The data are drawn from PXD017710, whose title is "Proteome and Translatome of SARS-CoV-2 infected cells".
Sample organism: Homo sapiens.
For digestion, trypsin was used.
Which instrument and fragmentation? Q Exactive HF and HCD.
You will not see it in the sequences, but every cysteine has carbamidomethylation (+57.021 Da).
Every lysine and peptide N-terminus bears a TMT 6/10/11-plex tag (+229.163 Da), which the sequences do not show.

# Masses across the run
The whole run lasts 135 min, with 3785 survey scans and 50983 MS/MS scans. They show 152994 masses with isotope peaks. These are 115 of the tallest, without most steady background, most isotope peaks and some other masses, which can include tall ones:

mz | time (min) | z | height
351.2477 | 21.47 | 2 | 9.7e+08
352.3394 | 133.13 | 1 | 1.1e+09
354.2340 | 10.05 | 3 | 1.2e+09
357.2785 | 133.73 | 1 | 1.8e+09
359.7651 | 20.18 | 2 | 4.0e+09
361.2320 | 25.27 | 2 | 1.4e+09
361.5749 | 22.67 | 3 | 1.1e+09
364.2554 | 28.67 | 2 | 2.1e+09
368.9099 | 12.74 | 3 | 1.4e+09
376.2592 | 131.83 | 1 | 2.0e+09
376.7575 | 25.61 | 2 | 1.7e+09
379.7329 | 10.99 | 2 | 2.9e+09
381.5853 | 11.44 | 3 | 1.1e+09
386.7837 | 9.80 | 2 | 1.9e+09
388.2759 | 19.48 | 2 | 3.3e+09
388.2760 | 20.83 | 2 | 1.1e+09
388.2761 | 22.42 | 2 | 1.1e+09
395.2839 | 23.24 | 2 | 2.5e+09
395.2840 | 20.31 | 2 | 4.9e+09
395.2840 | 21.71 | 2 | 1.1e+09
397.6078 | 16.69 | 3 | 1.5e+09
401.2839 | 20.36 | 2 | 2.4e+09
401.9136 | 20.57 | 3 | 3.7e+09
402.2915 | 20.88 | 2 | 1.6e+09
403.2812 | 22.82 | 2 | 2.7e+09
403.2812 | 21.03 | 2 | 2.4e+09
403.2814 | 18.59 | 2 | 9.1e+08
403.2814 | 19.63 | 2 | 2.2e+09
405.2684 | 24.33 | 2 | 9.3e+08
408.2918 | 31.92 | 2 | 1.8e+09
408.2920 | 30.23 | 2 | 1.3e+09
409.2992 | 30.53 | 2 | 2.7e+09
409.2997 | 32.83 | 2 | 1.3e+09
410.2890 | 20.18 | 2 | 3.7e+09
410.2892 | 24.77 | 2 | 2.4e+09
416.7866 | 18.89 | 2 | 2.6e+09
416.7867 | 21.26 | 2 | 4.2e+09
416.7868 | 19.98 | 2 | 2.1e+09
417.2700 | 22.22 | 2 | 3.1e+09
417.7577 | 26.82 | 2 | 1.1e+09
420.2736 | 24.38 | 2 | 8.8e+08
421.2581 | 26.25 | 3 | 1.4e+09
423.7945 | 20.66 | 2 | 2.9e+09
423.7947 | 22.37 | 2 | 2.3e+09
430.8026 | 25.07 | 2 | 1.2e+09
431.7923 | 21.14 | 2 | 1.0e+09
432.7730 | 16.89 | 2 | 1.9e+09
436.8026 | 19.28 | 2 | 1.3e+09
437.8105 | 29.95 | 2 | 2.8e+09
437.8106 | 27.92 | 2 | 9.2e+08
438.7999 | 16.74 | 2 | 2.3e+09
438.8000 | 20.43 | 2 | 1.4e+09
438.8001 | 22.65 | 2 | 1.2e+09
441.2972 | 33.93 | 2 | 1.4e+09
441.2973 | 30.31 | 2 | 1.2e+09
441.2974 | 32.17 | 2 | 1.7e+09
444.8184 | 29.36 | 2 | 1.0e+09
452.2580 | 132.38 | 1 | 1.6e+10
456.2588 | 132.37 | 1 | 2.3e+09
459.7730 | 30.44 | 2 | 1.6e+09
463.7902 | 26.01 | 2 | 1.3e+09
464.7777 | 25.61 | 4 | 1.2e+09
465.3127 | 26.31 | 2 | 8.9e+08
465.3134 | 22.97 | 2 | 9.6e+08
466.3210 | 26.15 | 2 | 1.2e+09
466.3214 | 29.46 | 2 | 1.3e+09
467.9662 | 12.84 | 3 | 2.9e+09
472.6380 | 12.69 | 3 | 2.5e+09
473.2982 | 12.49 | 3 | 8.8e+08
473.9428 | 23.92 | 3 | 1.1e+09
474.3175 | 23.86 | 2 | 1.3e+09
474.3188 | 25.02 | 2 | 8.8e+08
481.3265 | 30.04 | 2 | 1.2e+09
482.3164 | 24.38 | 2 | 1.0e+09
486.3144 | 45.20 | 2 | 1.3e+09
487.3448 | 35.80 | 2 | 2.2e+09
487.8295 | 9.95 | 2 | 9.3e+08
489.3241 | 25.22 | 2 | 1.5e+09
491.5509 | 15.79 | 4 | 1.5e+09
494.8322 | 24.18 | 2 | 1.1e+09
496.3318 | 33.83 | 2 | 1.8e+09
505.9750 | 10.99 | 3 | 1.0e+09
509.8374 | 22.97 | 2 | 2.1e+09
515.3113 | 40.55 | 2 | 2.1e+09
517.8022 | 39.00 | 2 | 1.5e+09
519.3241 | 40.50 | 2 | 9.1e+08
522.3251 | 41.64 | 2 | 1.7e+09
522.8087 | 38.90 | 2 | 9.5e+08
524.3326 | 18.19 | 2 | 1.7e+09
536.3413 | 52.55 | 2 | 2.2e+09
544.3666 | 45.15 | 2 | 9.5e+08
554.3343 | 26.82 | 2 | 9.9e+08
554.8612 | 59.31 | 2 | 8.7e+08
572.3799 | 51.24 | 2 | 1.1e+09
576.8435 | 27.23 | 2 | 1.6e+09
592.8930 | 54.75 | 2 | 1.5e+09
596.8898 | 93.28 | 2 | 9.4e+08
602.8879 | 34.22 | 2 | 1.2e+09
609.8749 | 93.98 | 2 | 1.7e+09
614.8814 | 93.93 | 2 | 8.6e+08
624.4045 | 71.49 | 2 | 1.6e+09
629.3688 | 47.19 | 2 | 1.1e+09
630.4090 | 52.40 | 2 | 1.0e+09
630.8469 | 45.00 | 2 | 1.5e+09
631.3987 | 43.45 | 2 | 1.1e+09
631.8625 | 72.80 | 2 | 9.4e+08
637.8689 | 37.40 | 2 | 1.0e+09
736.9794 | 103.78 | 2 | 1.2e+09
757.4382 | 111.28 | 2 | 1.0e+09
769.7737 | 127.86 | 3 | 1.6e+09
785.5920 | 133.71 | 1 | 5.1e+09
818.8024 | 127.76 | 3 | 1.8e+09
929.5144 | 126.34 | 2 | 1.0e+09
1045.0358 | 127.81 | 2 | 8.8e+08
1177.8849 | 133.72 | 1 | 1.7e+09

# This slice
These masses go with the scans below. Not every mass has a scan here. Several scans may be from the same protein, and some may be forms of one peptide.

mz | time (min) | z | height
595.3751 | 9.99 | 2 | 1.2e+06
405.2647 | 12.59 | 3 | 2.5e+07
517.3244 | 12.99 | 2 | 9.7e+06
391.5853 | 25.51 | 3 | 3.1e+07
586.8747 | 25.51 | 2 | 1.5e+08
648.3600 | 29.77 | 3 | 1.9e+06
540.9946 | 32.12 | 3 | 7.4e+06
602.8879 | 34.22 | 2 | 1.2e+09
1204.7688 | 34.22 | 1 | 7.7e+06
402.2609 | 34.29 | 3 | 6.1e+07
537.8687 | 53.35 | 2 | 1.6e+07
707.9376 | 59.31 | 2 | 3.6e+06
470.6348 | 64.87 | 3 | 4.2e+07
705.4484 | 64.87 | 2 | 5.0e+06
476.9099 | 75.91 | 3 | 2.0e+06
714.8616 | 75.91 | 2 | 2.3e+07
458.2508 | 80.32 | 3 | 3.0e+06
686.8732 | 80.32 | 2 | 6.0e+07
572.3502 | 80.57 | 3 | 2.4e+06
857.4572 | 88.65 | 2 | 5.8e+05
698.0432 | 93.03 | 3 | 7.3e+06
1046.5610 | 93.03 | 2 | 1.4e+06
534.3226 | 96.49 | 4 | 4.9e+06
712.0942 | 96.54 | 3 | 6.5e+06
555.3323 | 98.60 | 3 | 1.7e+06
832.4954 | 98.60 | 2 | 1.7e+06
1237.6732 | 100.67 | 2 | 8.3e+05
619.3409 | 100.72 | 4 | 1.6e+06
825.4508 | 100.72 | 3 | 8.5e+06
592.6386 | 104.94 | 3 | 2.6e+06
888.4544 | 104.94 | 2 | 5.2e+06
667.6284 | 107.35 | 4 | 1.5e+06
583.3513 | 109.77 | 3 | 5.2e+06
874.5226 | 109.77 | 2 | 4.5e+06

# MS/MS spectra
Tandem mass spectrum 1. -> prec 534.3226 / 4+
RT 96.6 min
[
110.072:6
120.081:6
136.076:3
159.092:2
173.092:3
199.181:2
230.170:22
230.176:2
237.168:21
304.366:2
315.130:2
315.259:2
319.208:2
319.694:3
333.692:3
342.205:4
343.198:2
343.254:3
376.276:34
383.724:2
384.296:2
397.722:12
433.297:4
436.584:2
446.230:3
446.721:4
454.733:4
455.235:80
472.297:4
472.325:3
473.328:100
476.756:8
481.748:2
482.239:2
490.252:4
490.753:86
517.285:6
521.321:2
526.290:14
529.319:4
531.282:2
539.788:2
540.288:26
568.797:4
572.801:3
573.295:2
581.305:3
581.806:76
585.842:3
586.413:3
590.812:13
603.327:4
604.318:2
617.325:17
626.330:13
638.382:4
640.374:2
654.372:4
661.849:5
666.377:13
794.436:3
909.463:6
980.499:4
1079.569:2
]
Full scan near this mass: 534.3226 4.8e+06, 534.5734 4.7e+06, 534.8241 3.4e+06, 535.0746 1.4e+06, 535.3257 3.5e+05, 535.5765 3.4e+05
Peak assignments: 376.276 (y1 +K); 473.328 (y2 +P); 237.168 (y2^2); 586.413 (y3 +I); 343.254 (b1 +I); 472.297 (b2 +E); 529.319 (b3 +G); 666.377 (b4 +H); 333.692 (b4^2); 794.436 (b5 +Q); 397.722 (b5^2); 909.463 (b6 +D); 455.235 (b6^2); 980.499 (b7 +A); 490.753 (b7^2); 1079.569 (b8 +V); 540.288 (b8^2); 590.812 (b9^2 +T); 626.330 (b10^2 +A); 661.849 (b11^2 +A); 446.230 (b6-H2O^2); 446.721 (b6-NH3^2); 481.748 (b7-H2O^2); 482.239 (b7-NH3^2); 531.282 (b8-H2O^2); 581.806 (b9-H2O^2); 617.325 (b10-H2O^2); 315.259 (a1); 638.382 (a4); 173.092 (TA internal); 315.130 (QDA internal); 343.198 (AVTA internal); 110.072 (immonium H); 230.170 (tag ion)
Top candidate: IEGHQDAVTAALLIPK
ID confidence: high, 99%

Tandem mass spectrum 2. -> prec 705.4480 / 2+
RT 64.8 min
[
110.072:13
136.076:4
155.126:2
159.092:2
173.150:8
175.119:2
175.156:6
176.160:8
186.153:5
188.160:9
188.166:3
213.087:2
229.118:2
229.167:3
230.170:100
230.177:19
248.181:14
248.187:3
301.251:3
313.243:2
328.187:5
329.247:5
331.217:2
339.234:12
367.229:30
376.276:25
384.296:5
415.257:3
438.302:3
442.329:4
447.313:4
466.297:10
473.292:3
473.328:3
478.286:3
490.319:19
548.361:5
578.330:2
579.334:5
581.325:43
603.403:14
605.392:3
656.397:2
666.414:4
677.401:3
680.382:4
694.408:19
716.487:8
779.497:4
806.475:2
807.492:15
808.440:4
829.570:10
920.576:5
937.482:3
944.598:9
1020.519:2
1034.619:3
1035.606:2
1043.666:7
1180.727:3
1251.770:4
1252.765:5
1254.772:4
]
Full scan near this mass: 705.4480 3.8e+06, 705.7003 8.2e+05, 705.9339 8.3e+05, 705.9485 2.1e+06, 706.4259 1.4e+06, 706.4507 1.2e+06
Peak assignments: 376.276 (y1 +K); 490.319 (y2 +N); 603.403 (y3 +I); 716.487 (y4 +L); 829.570 (y5 +L); 944.598 (y6 +D); 1043.666 (y7 +V); 367.229 (b1 +H); 466.297 (b2 +V); 581.325 (b3 +D); 694.408 (b4 +L); 807.492 (b5 +L); 920.576 (b6 +I); 1034.619 (b7 +N); 473.292 (y2-NH3); 339.234 (a1); 438.302 (a2); 666.414 (a4); 779.497 (a5); 229.118 (DL internal); 328.187 (VDL internal); 110.072 (immonium H); 230.170 (tag ion)
Top candidate: HVDLLINK
ID confidence: high, 99%

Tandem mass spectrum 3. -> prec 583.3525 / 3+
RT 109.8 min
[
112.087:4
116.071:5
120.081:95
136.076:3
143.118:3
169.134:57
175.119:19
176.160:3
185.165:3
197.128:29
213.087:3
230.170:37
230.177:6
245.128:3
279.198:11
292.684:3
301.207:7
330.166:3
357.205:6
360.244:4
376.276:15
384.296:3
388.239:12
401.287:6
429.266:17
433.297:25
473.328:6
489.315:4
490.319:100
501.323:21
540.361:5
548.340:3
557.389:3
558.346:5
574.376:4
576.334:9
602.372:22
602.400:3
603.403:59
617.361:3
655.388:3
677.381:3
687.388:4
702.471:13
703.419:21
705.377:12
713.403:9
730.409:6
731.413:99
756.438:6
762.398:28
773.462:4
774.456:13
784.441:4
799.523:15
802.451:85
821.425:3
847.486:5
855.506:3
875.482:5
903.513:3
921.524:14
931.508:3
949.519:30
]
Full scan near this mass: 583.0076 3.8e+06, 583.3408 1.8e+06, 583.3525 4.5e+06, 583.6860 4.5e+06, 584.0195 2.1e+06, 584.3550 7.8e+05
Peak assignments: 376.276 (y1 +K); 433.297 (y2 +G); 490.319 (y3 +G); 603.403 (y4 +L); 702.471 (y5 +V); 799.523 (y6 +P); 388.239 (b2 +GT); 501.323 (b3 +L); 602.372 (b4 +T); 731.413 (b5 +E); 802.451 (b6 +A); 949.519 (b7 +F); 713.403 (b5-H2O); 784.441 (b6-H2O); 931.508 (b7-H2O); 360.244 (a2); 473.328 (a3); 574.376 (a4); 703.419 (a5); 774.456 (a6); 921.524 (a7); 169.134 (PV-CO internal); 197.128 (PV internal); 245.128 (FP internal); 120.081 (immonium F); 230.170 (tag ion)
Top candidate: GTLTEAFPVLGGK
ID confidence: high, 99%

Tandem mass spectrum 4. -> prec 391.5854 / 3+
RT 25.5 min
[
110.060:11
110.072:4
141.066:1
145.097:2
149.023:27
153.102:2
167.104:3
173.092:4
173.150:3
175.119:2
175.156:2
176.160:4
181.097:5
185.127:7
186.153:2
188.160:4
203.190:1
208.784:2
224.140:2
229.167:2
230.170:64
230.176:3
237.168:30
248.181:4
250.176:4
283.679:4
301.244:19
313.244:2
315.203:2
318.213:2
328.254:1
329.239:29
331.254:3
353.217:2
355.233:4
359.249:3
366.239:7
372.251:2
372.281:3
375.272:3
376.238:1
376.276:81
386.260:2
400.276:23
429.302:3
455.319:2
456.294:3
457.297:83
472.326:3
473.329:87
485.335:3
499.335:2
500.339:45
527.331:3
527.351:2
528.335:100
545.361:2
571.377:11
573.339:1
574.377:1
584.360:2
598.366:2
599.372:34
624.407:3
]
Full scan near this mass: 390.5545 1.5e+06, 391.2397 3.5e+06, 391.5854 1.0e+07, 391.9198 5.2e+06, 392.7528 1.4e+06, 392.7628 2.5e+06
Peak assignments: 376.276 (y1 +K); 473.329 (y2 +P); 237.168 (y2^2); 574.377 (y3 +T); 329.239 (b1 +V); 400.276 (b2 +A); 457.297 (b3 +G); 528.335 (b4 +A); 599.372 (b5 +A); 359.249 (y1-NH3); 455.319 (y2-H2O); 301.244 (a1); 372.281 (a2); 429.302 (a3); 500.339 (a4); 571.377 (a5); 145.097 (AT-CO internal); 173.092 (AT internal); 230.170 (tag ion)
Top candidate: VAGAATPK
ID confidence: high, 99%

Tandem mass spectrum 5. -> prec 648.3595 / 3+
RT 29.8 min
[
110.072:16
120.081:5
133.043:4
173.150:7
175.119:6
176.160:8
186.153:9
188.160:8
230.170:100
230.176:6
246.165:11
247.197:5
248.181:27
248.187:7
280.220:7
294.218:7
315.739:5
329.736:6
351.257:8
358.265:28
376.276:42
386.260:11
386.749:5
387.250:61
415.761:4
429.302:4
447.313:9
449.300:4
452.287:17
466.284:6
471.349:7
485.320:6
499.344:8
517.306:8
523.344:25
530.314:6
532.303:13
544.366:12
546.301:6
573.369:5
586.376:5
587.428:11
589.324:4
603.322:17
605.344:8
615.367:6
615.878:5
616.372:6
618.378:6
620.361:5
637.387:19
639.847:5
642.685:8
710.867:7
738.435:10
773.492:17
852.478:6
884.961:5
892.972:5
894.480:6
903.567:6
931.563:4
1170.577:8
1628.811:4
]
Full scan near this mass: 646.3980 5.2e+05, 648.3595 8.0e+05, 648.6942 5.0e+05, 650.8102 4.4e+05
Peak assignments: 376.276 (y1 +K); 523.344 (y2 +F); 637.387 (y3 +N); 738.435 (y4 +T); 852.478 (y5 +N); 1170.577 (y8 +GTC); 587.428 (b1 +K); 294.218 (b1^2); 329.736 (b2^2 +A); 773.492 (b3 +D); 387.250 (b3^2); 415.761 (b4^2 +G); 931.563 (b5 +T); 466.284 (b5^2); 546.301 (b6^2 +C); 603.322 (b7^2 +N); 710.867 (b9^2 +TN); 358.265 (y1-H2O); 620.361 (y3-NH3); 903.567 (a5); 642.685 (p-NH3^3); 120.081 (immonium F); 133.043 (immonium C(cam)); 230.170 (tag ion)
Top candidate: KADGTCNTNFK
ID confidence: high, 99%

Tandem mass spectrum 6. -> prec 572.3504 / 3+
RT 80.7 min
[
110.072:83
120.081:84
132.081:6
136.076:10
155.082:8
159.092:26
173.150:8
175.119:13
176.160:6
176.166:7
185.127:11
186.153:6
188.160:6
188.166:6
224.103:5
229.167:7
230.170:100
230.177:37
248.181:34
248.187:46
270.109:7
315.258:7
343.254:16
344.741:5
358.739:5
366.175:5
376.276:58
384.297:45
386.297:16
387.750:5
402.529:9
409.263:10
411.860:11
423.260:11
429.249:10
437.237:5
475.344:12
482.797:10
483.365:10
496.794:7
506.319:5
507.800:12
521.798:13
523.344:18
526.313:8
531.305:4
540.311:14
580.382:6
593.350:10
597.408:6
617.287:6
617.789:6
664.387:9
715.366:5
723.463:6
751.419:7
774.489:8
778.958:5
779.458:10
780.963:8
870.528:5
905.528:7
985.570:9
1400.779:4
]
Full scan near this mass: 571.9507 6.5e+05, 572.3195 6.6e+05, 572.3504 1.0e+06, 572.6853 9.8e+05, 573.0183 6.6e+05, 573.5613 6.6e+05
Peak assignments: 376.276 (y1 +K); 523.344 (y2 +F); 723.463 (y4 +SL); 870.528 (y5 +F); 358.739 (b2^2 +KE); 423.260 (b3^2 +E); 496.794 (b4^2 +F); 540.311 (b5^2 +S); 506.319 (y2-NH3); 531.305 (b5-H2O^2); 120.081 (immonium F); 230.170 (tag ion)
Top candidate: KEEFSLFK
ID confidence: high, 99%

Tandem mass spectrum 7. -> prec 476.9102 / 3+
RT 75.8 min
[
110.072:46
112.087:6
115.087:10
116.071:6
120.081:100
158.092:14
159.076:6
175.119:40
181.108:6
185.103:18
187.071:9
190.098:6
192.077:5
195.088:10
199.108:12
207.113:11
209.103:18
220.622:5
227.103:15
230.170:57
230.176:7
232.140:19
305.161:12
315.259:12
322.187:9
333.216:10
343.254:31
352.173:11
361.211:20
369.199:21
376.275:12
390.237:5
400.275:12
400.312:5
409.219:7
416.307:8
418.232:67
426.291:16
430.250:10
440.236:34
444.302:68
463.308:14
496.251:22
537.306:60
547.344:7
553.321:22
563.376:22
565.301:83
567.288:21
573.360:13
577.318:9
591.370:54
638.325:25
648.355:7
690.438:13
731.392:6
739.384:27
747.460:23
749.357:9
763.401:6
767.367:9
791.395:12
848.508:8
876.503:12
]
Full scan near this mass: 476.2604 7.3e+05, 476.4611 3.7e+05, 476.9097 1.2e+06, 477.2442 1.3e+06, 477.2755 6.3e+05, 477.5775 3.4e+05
Peak assignments: 175.119 (y1 +R); 322.187 (y2 +F); 409.219 (y3 +S); 496.251 (y4 +S); 567.288 (y5 +A); 638.325 (y6 +A); 767.367 (y7 +E); 361.211 (b1 +M); 418.232 (b2 +G); 565.301 (b3 +F); 791.395 (b5 +PE); 158.092 (y1-NH3); 305.161 (y2-NH3); 749.357 (y7-H2O); 333.216 (a1); 390.237 (a2); 537.306 (a3); 763.401 (a5); 159.076 (AS internal); 199.108 (PE-CO internal); 227.103 (PE internal); 112.087 (immonium R-NH3); 120.081 (immonium F); 230.170 (tag ion)
Top candidate: MGFPEAASSFR
ID confidence: high, 99%
Apparently also in the isolation window: LTFVGELAHGR [z=3] - 232.140 (y2); 369.199 (y3); 440.236 (y4); 444.302 (b2); 553.321 (y5); 591.370 (b3); 690.438 (b4); 739.384 (y7); 747.460 (b5); 876.503 (b6)

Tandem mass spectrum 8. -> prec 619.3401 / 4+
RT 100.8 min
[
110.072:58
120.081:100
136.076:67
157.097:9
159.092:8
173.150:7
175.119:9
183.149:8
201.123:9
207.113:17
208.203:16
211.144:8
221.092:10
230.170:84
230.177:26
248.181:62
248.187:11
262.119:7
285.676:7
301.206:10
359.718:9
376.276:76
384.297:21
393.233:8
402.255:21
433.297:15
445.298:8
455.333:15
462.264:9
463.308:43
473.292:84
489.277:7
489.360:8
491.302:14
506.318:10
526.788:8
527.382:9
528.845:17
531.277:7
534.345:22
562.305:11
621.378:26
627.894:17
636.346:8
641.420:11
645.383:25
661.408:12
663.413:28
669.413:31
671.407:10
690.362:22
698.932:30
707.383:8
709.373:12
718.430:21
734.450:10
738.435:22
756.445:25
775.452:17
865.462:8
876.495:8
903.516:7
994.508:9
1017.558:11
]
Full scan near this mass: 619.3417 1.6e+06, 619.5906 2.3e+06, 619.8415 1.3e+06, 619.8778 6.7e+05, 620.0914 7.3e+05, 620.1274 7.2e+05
Peak assignments: 376.276 (y1 +K); 463.308 (y2 +S); 534.345 (y3 +A); 621.378 (y4 +S); 718.430 (y5 +P); 359.718 (y5^2); 775.452 (y6 +G); 876.495 (y7 +T); 301.206 (b1 +A); 402.255 (b2 +T); 473.292 (b3 +A); 669.413 (b5 +PV); 756.445 (b6 +S); 903.516 (b7 +F); 1017.558 (b8 +N); 738.435 (b6-H2O); 445.298 (a3); 641.420 (a5); 157.097 (GV internal); 201.123 (VT internal); 221.092 (YG internal); 262.119 (FN internal); 120.081 (immonium F); 136.076 (immonium Y); 230.170 (tag ion)
Top candidate: ATAPVSFNYYGVVTGPSASK
ID confidence: high, 99%

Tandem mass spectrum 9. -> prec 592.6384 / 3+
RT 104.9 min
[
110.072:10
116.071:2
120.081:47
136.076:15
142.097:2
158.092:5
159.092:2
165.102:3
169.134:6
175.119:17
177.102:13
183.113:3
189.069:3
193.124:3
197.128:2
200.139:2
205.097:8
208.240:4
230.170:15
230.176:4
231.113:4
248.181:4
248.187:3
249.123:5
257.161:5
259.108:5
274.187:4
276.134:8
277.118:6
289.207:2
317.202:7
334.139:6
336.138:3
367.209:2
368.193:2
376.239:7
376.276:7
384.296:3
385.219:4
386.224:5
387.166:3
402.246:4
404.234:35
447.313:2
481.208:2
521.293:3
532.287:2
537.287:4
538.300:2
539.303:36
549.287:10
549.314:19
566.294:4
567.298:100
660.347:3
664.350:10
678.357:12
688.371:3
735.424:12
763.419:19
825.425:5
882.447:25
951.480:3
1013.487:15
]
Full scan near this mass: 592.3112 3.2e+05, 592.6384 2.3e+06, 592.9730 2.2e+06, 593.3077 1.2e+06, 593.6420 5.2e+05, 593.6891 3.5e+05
Peak assignments: 175.119 (y1 +R); 274.187 (y2 +V); 402.246 (y3 +Q); 549.314 (y4 +F); 678.357 (y5 +E); 825.425 (y6 +F); 882.447 (y7 +G); 1013.487 (y8 +M); 317.202 (b1 +S); 404.234 (b2 +S); 567.298 (b3 +Y); 664.350 (b4 +P); 763.419 (b5 +V); 951.480 (b7 +MG); 158.092 (y1-NH3); 257.161 (y2-NH3); 385.219 (y3-NH3); 532.287 (y4-NH3); 660.347 (y5-H2O); 386.224 (b2-H2O); 549.287 (b3-H2O); 289.207 (a1); 376.239 (a2); 539.303 (a3); 735.424 (a5); 169.134 (PV-CO internal); 177.102 (GF-CO internal); 189.069 (MG internal); 197.128 (PV internal); 205.097 (GF internal); 249.123 (FE-CO internal); 259.108 (FE-H2O internal); 276.134 (FQ internal); 277.118 (FE internal); 334.139 (GFE internal); 336.138 (MGF internal); 481.208 (GFEF internal); 120.081 (immonium F); 136.076 (immonium Y); 230.170 (tag ion)
Top candidate: SSYPVMGFEFQVR
ID confidence: high, 99%

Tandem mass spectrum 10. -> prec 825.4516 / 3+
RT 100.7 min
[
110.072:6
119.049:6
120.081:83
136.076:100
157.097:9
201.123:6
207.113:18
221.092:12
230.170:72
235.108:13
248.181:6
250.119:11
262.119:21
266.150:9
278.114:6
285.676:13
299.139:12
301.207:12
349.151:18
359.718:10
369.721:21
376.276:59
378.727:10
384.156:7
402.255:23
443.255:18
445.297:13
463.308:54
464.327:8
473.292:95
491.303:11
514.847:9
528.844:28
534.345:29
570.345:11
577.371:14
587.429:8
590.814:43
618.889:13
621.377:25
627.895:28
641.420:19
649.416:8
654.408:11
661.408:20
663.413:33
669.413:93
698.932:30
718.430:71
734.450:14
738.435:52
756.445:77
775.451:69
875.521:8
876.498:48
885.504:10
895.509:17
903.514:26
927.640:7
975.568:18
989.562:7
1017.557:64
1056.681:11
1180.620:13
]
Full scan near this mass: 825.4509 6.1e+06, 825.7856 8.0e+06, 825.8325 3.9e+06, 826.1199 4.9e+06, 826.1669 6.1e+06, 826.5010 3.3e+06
The same neutral mass as scan 8, at another charge and at about the same time. Recurring here: that scan's y1, y2, y3, y4, y5, y5^2, y6 and y7.
Peak assignments: 376.276 (y1 +K); 463.308 (y2 +S); 534.345 (y3 +A); 621.377 (y4 +S); 718.430 (y5 +P); 359.718 (y5^2); 775.451 (y6 +G); 876.498 (y7 +T); 975.568 (y8 +V); 301.207 (b1 +A); 402.255 (b2 +T); 473.292 (b3 +A); 570.345 (b4 +P); 669.413 (b5 +V); 756.445 (b6 +S); 903.514 (b7 +F); 1017.557 (b8 +N); 1180.620 (b9 +Y); 738.435 (b6-H2O); 885.504 (b7-H2O); 445.297 (a3); 641.420 (a5); 875.521 (a7); 989.562 (a8); 157.097 (GV internal); 201.123 (VT internal); 207.113 (SF-CO internal); 221.092 (YG internal); 235.108 (SF internal); 250.119 (NY-CO internal); 262.119 (FN internal); 278.114 (NY internal); 349.151 (SFN internal); 384.156 (YYG internal); 120.081 (immonium F); 136.076 (immonium Y); 230.170 (tag ion)
Top candidate: ATAPVSFNYYGVVTGPSASK
ID confidence: high, 99%

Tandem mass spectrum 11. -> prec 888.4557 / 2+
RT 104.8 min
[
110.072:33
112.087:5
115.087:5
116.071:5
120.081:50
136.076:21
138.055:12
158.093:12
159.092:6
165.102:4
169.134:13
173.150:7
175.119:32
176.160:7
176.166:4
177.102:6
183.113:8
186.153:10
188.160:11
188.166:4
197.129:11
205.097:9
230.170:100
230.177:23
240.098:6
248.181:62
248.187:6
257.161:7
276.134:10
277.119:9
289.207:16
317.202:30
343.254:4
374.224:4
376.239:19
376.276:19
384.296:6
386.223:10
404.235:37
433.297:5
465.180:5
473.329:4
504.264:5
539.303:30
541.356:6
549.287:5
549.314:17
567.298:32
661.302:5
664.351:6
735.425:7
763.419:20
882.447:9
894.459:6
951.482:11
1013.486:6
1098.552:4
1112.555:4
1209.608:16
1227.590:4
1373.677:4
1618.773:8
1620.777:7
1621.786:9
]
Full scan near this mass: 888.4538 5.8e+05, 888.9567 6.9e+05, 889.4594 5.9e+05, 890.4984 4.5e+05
Same neutral mass as scan 9, in a different charge state and at about the same time. Recurring here: scan 9's b3, b4, b5, b7, y1, y4, y7 and y8.
Peak assignments: 175.119 (y1 +R); 549.314 (y4 +FQV); 882.447 (y7 +GFE); 1013.486 (y8 +M); 1112.555 (y9 +V); 1209.608 (y10 +P); 317.202 (b1 +S); 404.235 (b2 +S); 567.298 (b3 +Y); 664.351 (b4 +P); 763.419 (b5 +V); 894.459 (b6 +M); 951.482 (b7 +G); 1098.552 (b8 +F); 1227.590 (b9 +E); 158.093 (y1-NH3); 257.161 (y2-NH3); 386.223 (b2-H2O); 549.287 (b3-H2O); 289.207 (a1); 376.239 (a2); 539.303 (a3); 735.425 (a5); 169.134 (PV-CO internal); 177.102 (GF-CO internal); 197.129 (PV internal); 205.097 (GF internal); 276.134 (FQ internal); 277.119 (FE internal); 465.180 (MGFE internal); 661.302 (PVMGFE internal); 112.087 (immonium R-NH3); 120.081 (immonium F); 136.076 (immonium Y); 230.170 (tag ion)
Top candidate: SSYPVMGFEFQVR
ID confidence: high, 99%

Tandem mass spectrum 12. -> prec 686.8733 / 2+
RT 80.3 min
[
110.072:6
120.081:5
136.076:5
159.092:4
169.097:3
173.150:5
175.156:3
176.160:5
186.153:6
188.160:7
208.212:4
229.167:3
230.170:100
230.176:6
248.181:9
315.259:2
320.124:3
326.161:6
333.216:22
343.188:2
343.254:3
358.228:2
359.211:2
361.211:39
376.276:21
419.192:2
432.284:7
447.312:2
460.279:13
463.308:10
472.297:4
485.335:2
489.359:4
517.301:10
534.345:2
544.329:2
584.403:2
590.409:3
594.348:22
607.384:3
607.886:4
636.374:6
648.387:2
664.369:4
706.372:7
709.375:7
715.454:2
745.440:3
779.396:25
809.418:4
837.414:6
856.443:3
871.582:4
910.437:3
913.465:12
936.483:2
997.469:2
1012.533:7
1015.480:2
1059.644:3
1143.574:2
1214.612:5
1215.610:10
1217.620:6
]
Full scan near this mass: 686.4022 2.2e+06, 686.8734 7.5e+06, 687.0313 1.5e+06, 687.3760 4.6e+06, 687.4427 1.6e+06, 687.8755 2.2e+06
Peak assignments: 376.276 (y1 +K); 463.308 (y2 +S); 594.348 (y3 +M); 709.375 (y4 +D); 856.443 (y5 +F); 913.465 (y6 +G); 1012.533 (y7 +V); 361.211 (b1 +M); 460.279 (b2 +V); 517.301 (b3 +G); 664.369 (b4 +F); 779.396 (b5 +D); 910.437 (b6 +M); 997.469 (b7 +S); 333.216 (a1); 432.284 (a2); 636.374 (a4); 320.124 (GFD internal); 419.192 (VGFD internal); 120.081 (immonium F); 230.170 (tag ion)
Top candidate: MVGFDMSK
ID confidence: high, 99%

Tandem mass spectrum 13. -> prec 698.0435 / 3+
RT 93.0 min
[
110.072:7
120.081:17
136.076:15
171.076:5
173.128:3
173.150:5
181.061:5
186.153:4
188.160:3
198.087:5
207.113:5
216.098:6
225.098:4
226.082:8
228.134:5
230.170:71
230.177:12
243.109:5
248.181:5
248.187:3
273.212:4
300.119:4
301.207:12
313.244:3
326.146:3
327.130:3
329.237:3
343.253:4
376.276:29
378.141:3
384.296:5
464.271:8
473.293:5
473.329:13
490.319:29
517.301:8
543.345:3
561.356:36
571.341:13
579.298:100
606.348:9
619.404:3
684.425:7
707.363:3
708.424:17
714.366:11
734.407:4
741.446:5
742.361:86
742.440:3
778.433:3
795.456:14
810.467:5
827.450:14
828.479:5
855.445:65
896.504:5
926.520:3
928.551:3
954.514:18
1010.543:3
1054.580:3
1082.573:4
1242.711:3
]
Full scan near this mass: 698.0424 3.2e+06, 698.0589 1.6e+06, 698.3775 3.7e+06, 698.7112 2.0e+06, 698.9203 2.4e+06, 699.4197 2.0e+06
Peak assignments: 376.276 (y1 +K); 490.319 (y2 +N); 561.356 (y3 +A); 708.424 (y4 +F); 795.456 (y5 +S); 896.504 (y6 +T); 1010.543 (y7 +N); 301.207 (b1 +A); 464.271 (b2 +Y); 579.298 (b3 +D); 742.361 (b4 +Y); 855.445 (b5 +L); 954.514 (b6 +V); 1082.573 (b7 +Q); 473.293 (y2-NH3); 543.345 (y3-H2O); 778.433 (y5-NH3); 273.212 (a1); 714.366 (a4); 827.450 (a5); 926.520 (a6); 1054.580 (a7); 198.087 (NT-H2O internal); 216.098 (NT internal); 228.134 (VQ internal); 243.109 (QN internal); 120.081 (immonium F); 136.076 (immonium Y); 230.170 (tag ion)
Top candidate: AYDYLVQNTSFANK
ID confidence: high, 99%

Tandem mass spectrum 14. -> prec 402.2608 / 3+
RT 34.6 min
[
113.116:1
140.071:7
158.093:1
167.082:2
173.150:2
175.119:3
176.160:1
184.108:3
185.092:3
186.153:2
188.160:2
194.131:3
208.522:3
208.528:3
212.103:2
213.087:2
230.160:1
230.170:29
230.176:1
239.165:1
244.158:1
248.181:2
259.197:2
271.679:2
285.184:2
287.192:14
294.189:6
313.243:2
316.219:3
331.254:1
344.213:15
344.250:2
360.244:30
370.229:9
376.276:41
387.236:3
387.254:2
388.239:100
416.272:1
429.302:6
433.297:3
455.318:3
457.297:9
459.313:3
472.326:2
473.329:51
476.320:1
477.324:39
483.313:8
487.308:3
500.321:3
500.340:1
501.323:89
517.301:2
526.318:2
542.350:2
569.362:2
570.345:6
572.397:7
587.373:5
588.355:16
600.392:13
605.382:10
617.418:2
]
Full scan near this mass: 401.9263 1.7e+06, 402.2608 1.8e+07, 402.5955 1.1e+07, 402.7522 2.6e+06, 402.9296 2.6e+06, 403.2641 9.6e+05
Peak assignments: 376.276 (y1 +K); 477.324 (y2 +T); 239.165 (y2^2); 605.382 (y3 +Q); 287.192 (b1 +G); 388.239 (b2 +T); 501.323 (b3 +L); 600.392 (b4 +V); 459.313 (y2-H2O); 230.160 (y2-H2O^2); 587.373 (y3-H2O); 588.355 (y3-NH3); 294.189 (y3-H2O^2); 344.213 (y4-NH3^2); 370.229 (b2-H2O); 483.313 (b3-H2O); 259.197 (a1); 360.244 (a2); 473.329 (a3); 572.397 (a4); 230.170 (tag ion)
Top candidate: GTLVQTK
ID confidence: high, 99%

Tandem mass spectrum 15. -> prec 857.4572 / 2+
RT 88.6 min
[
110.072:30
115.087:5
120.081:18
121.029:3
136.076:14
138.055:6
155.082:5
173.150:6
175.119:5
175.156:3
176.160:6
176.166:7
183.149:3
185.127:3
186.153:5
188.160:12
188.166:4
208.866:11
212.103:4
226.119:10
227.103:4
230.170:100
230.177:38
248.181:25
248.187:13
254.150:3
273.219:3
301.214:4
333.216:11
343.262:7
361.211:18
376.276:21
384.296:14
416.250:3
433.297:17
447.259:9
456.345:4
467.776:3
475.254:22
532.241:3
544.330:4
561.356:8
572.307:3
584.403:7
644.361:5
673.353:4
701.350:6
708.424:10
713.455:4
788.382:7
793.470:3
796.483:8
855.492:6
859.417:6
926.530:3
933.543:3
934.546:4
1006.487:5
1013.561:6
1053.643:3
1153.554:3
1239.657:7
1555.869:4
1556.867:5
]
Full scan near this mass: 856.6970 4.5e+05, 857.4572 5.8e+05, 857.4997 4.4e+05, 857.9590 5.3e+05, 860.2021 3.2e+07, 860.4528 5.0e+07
Peak assignments: 376.276 (y1 +K); 433.297 (y2 +G); 561.356 (y3 +Q); 708.424 (y4 +F); 855.492 (y5 +F); 926.530 (y6 +A); 1013.561 (y7 +S); 1239.657 (y9 +PQ(deam)); 361.211 (b1 +M); 475.254 (b2 +N); 572.307 (b3 +P); 701.350 (b4 +Q(deam)); 788.382 (b5 +S); 859.417 (b6 +A); 1006.487 (b7 +F); 1153.554 (b8 +F); 544.330 (y3-NH3); 333.216 (a1); 447.259 (a2); 673.353 (a4); 532.241 (PQ(deam)SAF internal); 120.081 (immonium F); 230.170 (tag ion)
Top candidate: MNPQ(deam)SAFFQGK
ID confidence: high, 99%

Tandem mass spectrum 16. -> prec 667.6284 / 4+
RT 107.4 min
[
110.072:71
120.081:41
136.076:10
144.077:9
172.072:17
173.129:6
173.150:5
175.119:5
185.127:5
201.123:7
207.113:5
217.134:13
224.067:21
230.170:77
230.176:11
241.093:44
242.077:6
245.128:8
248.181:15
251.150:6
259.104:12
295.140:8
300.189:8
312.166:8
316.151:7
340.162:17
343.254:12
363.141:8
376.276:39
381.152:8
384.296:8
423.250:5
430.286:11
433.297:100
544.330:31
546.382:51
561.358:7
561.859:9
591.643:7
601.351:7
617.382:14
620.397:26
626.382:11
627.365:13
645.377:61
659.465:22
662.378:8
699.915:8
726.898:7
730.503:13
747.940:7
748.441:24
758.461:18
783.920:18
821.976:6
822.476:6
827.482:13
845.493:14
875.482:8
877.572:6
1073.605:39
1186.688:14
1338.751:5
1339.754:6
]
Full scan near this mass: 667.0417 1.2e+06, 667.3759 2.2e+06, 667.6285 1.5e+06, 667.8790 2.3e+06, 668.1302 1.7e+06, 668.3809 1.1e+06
Peak assignments: 376.276 (y1 +K); 433.297 (y2 +G); 546.382 (y3 +L); 659.465 (y4 +L); 730.503 (y5 +A); 877.572 (y6 +F); 343.254 (b1 +L); 430.286 (b2 +S); 544.330 (b3 +N); 645.377 (b4 +T); 758.461 (b5 +L); 845.493 (b6 +S); 1073.605 (b8 +LD); 1186.688 (b9 +I); 662.378 (b10^2 +H); 726.898 (b11^2 +E); 783.920 (b12^2 +N); 627.365 (b4-H2O); 827.482 (b6-H2O); 617.382 (a4); 173.129 (LS-CO internal); 185.127 (AL internal); 201.123 (LS internal); 251.150 (IH internal); 316.151 (SLD internal); 363.141 (HEN-H2O internal); 381.152 (HEN internal); 110.072 (immonium H); 120.081 (immonium F); 230.170 (tag ion)
Top candidate: LSNTLSLDIHENHSFALLGK
ID confidence: high, 99%

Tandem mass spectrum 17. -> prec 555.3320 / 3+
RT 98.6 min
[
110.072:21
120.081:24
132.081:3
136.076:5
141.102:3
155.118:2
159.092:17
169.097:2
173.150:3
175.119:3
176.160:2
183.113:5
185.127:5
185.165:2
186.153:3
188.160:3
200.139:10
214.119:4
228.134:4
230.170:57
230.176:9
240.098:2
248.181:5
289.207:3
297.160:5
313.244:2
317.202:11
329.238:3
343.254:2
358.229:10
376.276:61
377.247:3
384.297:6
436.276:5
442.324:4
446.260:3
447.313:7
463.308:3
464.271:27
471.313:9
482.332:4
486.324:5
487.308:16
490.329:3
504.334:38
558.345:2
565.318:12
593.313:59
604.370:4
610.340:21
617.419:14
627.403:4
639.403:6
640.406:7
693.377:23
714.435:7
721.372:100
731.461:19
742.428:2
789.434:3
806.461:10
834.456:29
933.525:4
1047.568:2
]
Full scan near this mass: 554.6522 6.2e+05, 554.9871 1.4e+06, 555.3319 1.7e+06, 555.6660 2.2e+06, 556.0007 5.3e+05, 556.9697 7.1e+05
Peak assignments: 376.276 (y1 +K); 504.334 (y2 +Q); 617.419 (y3 +L); 731.461 (y4 +N); 317.202 (b1 +S); 464.271 (b2 +F); 593.313 (b3 +E); 721.372 (b4 +Q); 834.456 (b5 +L); 933.525 (b6 +V); 1047.568 (b7 +N); 486.324 (y2-H2O); 487.308 (y2-NH3); 714.435 (y4-NH3); 446.260 (b2-H2O); 289.207 (a1); 436.276 (a2); 565.318 (a3); 693.377 (a4); 806.461 (a5); 200.139 (NL-CO internal); 214.119 (VN internal); 228.134 (NL internal); 120.081 (immonium F); 230.170 (tag ion)
Top candidate: SFEQLVNLQK
ID confidence: high, 99%

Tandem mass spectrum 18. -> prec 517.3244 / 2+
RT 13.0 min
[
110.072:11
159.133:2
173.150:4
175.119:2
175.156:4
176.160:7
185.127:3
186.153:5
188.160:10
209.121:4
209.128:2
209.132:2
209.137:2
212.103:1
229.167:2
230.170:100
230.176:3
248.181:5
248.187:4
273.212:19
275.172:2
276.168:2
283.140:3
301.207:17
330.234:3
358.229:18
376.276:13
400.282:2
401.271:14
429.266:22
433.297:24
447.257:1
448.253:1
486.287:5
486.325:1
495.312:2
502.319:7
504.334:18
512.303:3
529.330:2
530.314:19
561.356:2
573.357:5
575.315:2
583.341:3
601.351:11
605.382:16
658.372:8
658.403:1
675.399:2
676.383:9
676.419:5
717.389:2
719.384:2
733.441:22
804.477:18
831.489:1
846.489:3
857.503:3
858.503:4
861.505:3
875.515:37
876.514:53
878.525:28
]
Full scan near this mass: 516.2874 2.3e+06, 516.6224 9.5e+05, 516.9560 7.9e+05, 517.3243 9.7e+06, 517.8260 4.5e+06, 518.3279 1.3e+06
Peak assignments: 376.276 (y1 +K); 433.297 (y2 +G); 504.334 (y3 +A); 605.382 (y4 +T); 676.419 (y5 +A); 733.441 (y6 +G); 301.207 (b1 +A); 358.229 (b2 +G); 429.266 (b3 +A); 530.314 (b4 +T); 601.351 (b5 +A); 658.372 (b6 +G); 486.325 (y3-H2O); 658.403 (y5-H2O); 512.303 (b4-H2O); 583.341 (b5-H2O); 273.212 (a1); 330.234 (a2); 401.271 (a3); 502.319 (a4); 573.357 (a5); 230.170 (tag ion)
Top candidate: AGATAGK
ID confidence: high, 99%

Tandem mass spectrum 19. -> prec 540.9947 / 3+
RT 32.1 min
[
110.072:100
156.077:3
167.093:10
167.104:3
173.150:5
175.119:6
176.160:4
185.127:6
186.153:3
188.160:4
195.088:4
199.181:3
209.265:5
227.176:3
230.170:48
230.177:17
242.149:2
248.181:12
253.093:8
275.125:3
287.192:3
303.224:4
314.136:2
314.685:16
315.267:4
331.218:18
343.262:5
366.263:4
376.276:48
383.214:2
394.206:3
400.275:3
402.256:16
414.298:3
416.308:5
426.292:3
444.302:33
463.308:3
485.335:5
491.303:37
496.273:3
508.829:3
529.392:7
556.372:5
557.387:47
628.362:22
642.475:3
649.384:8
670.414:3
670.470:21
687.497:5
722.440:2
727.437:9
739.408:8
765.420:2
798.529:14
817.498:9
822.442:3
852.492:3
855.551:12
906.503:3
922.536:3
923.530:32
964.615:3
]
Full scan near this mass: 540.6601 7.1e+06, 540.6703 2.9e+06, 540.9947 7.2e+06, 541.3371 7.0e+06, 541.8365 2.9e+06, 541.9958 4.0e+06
Peak assignments: 376.276 (y1 +K); 491.303 (y2 +D); 628.362 (y3 +H); 314.685 (y3^2); 765.420 (y4 +H); 383.214 (y4^2); 822.442 (y5 +G); 331.218 (b1 +T); 444.302 (b2 +L); 557.387 (b3 +L); 670.470 (b4 +L); 798.529 (b5 +Q); 855.551 (b6 +G); 426.292 (b2-H2O); 303.224 (a1); 416.308 (a2); 529.392 (a3); 642.475 (a4); 167.093 (GH-CO internal); 195.088 (GH internal); 199.181 (LL-CO internal); 227.176 (LL internal); 242.149 (LQ internal); 253.093 (HD internal); 275.125 (HH internal); 110.072 (immonium H); 230.170 (tag ion)
Top candidate: TLLLQGHHDK as its M+1 isotope
ID confidence: high, 99%

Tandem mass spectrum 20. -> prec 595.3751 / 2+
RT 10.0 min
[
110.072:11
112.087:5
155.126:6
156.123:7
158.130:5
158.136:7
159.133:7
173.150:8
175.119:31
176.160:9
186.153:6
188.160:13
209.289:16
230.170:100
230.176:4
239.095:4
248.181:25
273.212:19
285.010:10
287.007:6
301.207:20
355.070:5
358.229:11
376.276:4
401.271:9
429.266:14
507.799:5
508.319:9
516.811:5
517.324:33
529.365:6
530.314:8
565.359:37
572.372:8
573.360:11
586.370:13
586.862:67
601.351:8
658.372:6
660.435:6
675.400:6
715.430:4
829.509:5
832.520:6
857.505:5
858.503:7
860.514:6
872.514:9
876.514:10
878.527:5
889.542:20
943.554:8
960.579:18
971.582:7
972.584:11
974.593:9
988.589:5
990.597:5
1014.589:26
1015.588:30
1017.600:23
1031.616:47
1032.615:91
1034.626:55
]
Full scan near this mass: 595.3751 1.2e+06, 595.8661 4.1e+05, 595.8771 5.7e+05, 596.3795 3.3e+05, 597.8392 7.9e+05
Relative to scan 18, this peptide measures about 156.10 Da heavier. Recurring here: that scan's b1, b2, b3, b4, b5 and b6. Shifted by that mass: that scan's y3 to 660.435 (y4 here), y5 to 832.520 (y6 here), y6 to 889.542 (y7 here).
Peak assignments: 175.119 (y1 +R); 660.435 (y4 +AGK); 832.520 (y6 +AT); 889.542 (y7 +G); 301.207 (b1 +A); 358.229 (b2 +G); 429.266 (b3 +A); 530.314 (b4 +T); 601.351 (b5 +A); 658.372 (b6 +G); 508.319 (b7^2 +K); 572.372 (y3-NH3); 872.514 (y7-NH3); 273.212 (a1); 401.271 (a3); 573.360 (a5); 586.370 (p-H2O^2); 586.862 (p-NH3^2); 112.087 (immonium R-NH3); 230.170 (tag ion)
Top candidate: AGATAGKR
ID confidence: high, 99%

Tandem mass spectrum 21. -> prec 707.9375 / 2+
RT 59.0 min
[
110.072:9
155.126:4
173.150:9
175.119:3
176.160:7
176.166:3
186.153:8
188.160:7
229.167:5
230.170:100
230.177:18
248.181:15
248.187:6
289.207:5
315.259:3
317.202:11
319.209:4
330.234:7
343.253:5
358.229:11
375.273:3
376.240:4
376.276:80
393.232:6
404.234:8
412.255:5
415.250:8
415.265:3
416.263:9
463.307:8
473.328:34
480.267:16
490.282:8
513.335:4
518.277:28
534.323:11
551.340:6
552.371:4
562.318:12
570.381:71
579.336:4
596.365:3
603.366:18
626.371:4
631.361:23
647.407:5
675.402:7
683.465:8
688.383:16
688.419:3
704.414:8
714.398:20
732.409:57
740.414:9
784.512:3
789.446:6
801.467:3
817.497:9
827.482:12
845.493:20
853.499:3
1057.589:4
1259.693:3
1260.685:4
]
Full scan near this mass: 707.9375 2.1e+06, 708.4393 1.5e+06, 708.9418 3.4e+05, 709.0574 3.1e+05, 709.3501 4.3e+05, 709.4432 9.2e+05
Peak assignments: 376.276 (y1 +K); 473.328 (y2 +P); 570.381 (y3 +P); 683.465 (y4 +L); 784.512 (y5 +T); 317.202 (b1 +S); 404.234 (b2 +S); 518.277 (b3 +N); 631.361 (b4 +L); 732.409 (b5 +T); 845.493 (b6 +L); 552.371 (y3-H2O); 714.398 (b5-H2O); 827.482 (b6-H2O); 289.207 (a1); 376.240 (a2); 490.282 (a3); 603.366 (a4); 704.414 (a5); 817.497 (a6); 230.170 (tag ion)
Top candidate: SSNLTLPPK
ID confidence: high, 99%

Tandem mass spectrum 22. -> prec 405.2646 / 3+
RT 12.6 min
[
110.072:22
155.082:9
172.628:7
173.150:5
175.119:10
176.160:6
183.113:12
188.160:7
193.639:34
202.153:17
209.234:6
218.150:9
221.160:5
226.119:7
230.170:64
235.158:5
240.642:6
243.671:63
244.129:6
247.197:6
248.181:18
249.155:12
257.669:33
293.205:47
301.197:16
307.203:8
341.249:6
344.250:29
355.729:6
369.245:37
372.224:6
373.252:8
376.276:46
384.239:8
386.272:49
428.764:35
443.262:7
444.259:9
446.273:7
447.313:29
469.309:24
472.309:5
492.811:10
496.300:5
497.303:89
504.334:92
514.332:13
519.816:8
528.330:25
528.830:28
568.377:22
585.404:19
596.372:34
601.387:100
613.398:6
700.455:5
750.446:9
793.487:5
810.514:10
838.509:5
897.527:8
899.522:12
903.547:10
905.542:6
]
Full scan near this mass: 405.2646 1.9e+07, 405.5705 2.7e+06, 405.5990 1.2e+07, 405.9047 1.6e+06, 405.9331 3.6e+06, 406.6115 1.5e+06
Peak assignments: 376.276 (y1 +K); 447.313 (y2 +A); 504.334 (y3 +G); 601.387 (y4 +P); 301.197 (y4^2); 700.455 (y5 +V); 386.272 (b1 +R); 193.639 (b1^2); 514.332 (b2 +Q); 257.669 (b2^2); 613.398 (b3 +V); 307.203 (b3^2); 355.729 (b4^2 +P); 384.239 (b5^2 +G); 838.509 (b6 +A); 497.303 (b2-NH3); 249.155 (b2-NH3^2); 596.372 (b3-NH3); 750.446 (b5-NH3); 585.404 (a3); 810.514 (a6); 155.082 (PG internal); 226.119 (PGA internal); 230.170 (tag ion)
Top candidate: RQVPGAK
ID confidence: high, 99%

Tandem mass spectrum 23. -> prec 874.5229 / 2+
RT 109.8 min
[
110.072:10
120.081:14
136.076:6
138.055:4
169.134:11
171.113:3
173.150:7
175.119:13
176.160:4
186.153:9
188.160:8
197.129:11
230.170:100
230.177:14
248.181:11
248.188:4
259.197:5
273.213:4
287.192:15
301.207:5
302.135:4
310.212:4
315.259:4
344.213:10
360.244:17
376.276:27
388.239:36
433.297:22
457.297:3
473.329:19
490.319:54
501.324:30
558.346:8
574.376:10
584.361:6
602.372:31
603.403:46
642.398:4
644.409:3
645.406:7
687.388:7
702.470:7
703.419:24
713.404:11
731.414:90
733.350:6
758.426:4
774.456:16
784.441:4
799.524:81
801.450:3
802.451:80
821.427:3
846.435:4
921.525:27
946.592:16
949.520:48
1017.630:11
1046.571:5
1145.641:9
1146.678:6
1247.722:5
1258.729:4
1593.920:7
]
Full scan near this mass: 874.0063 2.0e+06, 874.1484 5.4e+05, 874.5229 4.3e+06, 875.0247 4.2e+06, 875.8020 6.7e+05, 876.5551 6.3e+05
Same neutral mass as scan 3, in a different charge state and at about the same time. Recurring here: scan 3's b6, b7, y1, y2, y3, y4, y5 and y6.
Peak assignments: 376.276 (y1 +K); 433.297 (y2 +G); 490.319 (y3 +G); 603.403 (y4 +L); 702.470 (y5 +V); 799.524 (y6 +P); 946.592 (y7 +F); 1017.630 (y8 +A); 1146.678 (y9 +E); 1247.722 (y10 +T); 287.192 (b1 +G); 388.239 (b2 +T); 501.324 (b3 +L); 602.372 (b4 +T); 731.414 (b5 +E); 802.451 (b6 +A); 949.520 (b7 +F); 1046.571 (b8 +P); 1145.641 (b9 +V); 1258.729 (b10 +L); 584.361 (b4-H2O); 713.404 (b5-H2O); 784.441 (b6-H2O); 259.197 (a1); 360.244 (a2); 473.329 (a3); 574.376 (a4); 703.419 (a5); 774.456 (a6); 921.525 (a7); 169.134 (PV-CO internal); 171.113 (LG internal); 197.129 (PV internal); 302.135 (TEA internal); 310.212 (PVL internal); 120.081 (immonium F); 230.170 (tag ion)
Top candidate: GTLTEAFPVLGGK
ID confidence: high, 99%

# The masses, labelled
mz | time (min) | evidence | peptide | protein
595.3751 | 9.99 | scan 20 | AGATAGKR | H1-3
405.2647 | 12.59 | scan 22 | RQVPGAK | SCP2
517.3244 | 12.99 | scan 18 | AGATAGK | H1-3
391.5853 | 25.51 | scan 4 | VAGAATPK | H1-3
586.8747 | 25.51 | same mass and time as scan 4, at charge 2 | VAGAATPK | H1-3
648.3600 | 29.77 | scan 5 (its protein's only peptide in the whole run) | KADGTCNTNFK | ITPKC (rests on one peptide)
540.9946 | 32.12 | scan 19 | TLLLQGHHDK as its M+1 isotope | WDFY1
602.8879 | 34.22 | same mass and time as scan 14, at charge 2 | GTLVQTK | H1-3 (or a close relative)
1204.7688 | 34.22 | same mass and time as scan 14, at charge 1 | GTLVQTK | H1-3 (or a close relative)
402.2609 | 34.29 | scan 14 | GTLVQTK | H1-3 (or a close relative)
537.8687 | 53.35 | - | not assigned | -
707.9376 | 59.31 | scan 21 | SSNLTLPPK | TPP2
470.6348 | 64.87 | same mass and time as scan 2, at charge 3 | HVDLLINK | SCP2
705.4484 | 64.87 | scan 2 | HVDLLINK | SCP2
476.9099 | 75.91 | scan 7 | MGFPEAASSFR | SCP2
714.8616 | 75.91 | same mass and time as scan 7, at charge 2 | MGFPEAASSFR | SCP2
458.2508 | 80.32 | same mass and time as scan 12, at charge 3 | MVGFDMSK | SCP2
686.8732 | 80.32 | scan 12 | MVGFDMSK | SCP2
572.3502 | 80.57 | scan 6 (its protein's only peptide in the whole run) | KEEFSLFK | CNNM3 (rests on one peptide)
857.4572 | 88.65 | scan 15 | MNPQ(deam)SAFFQGK | SCP2
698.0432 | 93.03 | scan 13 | AYDYLVQNTSFANK | TPP2
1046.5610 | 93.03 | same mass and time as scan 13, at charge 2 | AYDYLVQNTSFANK | TPP2
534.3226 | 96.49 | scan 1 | IEGHQDAVTAALLIPK | WDFY1
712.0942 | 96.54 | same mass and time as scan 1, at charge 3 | IEGHQDAVTAALLIPK | WDFY1
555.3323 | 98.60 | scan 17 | SFEQLVNLQK | CHD1L
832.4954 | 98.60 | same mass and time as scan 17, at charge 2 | SFEQLVNLQK | CHD1L
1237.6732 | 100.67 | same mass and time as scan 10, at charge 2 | ATAPVSFNYYGVVTGPSASK | BROX
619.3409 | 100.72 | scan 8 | ATAPVSFNYYGVVTGPSASK | BROX
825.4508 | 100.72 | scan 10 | ATAPVSFNYYGVVTGPSASK | BROX
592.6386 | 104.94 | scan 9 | SSYPVMGFEFQVR | WDFY1
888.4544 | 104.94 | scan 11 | SSYPVMGFEFQVR | WDFY1
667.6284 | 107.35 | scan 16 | LSNTLSLDIHENHSFALLGK | TPP2
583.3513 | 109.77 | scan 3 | GTLTEAFPVLGGK | TPP2
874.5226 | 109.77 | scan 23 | GTLTEAFPVLGGK | TPP2

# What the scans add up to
- Scans 1, 9, 11 and 19: 3 peptides of WD repeat and FYVE domain-containing protein 1 (WDFY1, Q8IWB7). These scans cover residues 20-35, 235-244 and 330-342 of its 410 residues.
- Scans 2, 7, 12, 15 and 22: 5 peptides of Sterol carrier protein 2 (SCP2, P22307). These scans cover residues 143-150, 275-282, 379-385, 405-415 and 512-522 of its 547 residues.
- Scans 3, 13, 16, 21 and 23: 4 peptides of Tripeptidyl-peptidase 2 (TPP2, P29144). These scans cover residues 507-520, 716-728, 914-933 and 936-944 of its 1249 residues.
- Scans 4, 14, 18 and 20: 4 peptides of Histone H1.3 (H1-3, P16402). These scans cover residues 27-34, 92-98 and 142-149 of its 221 residues. 1 of the peptides could also come from a close relative.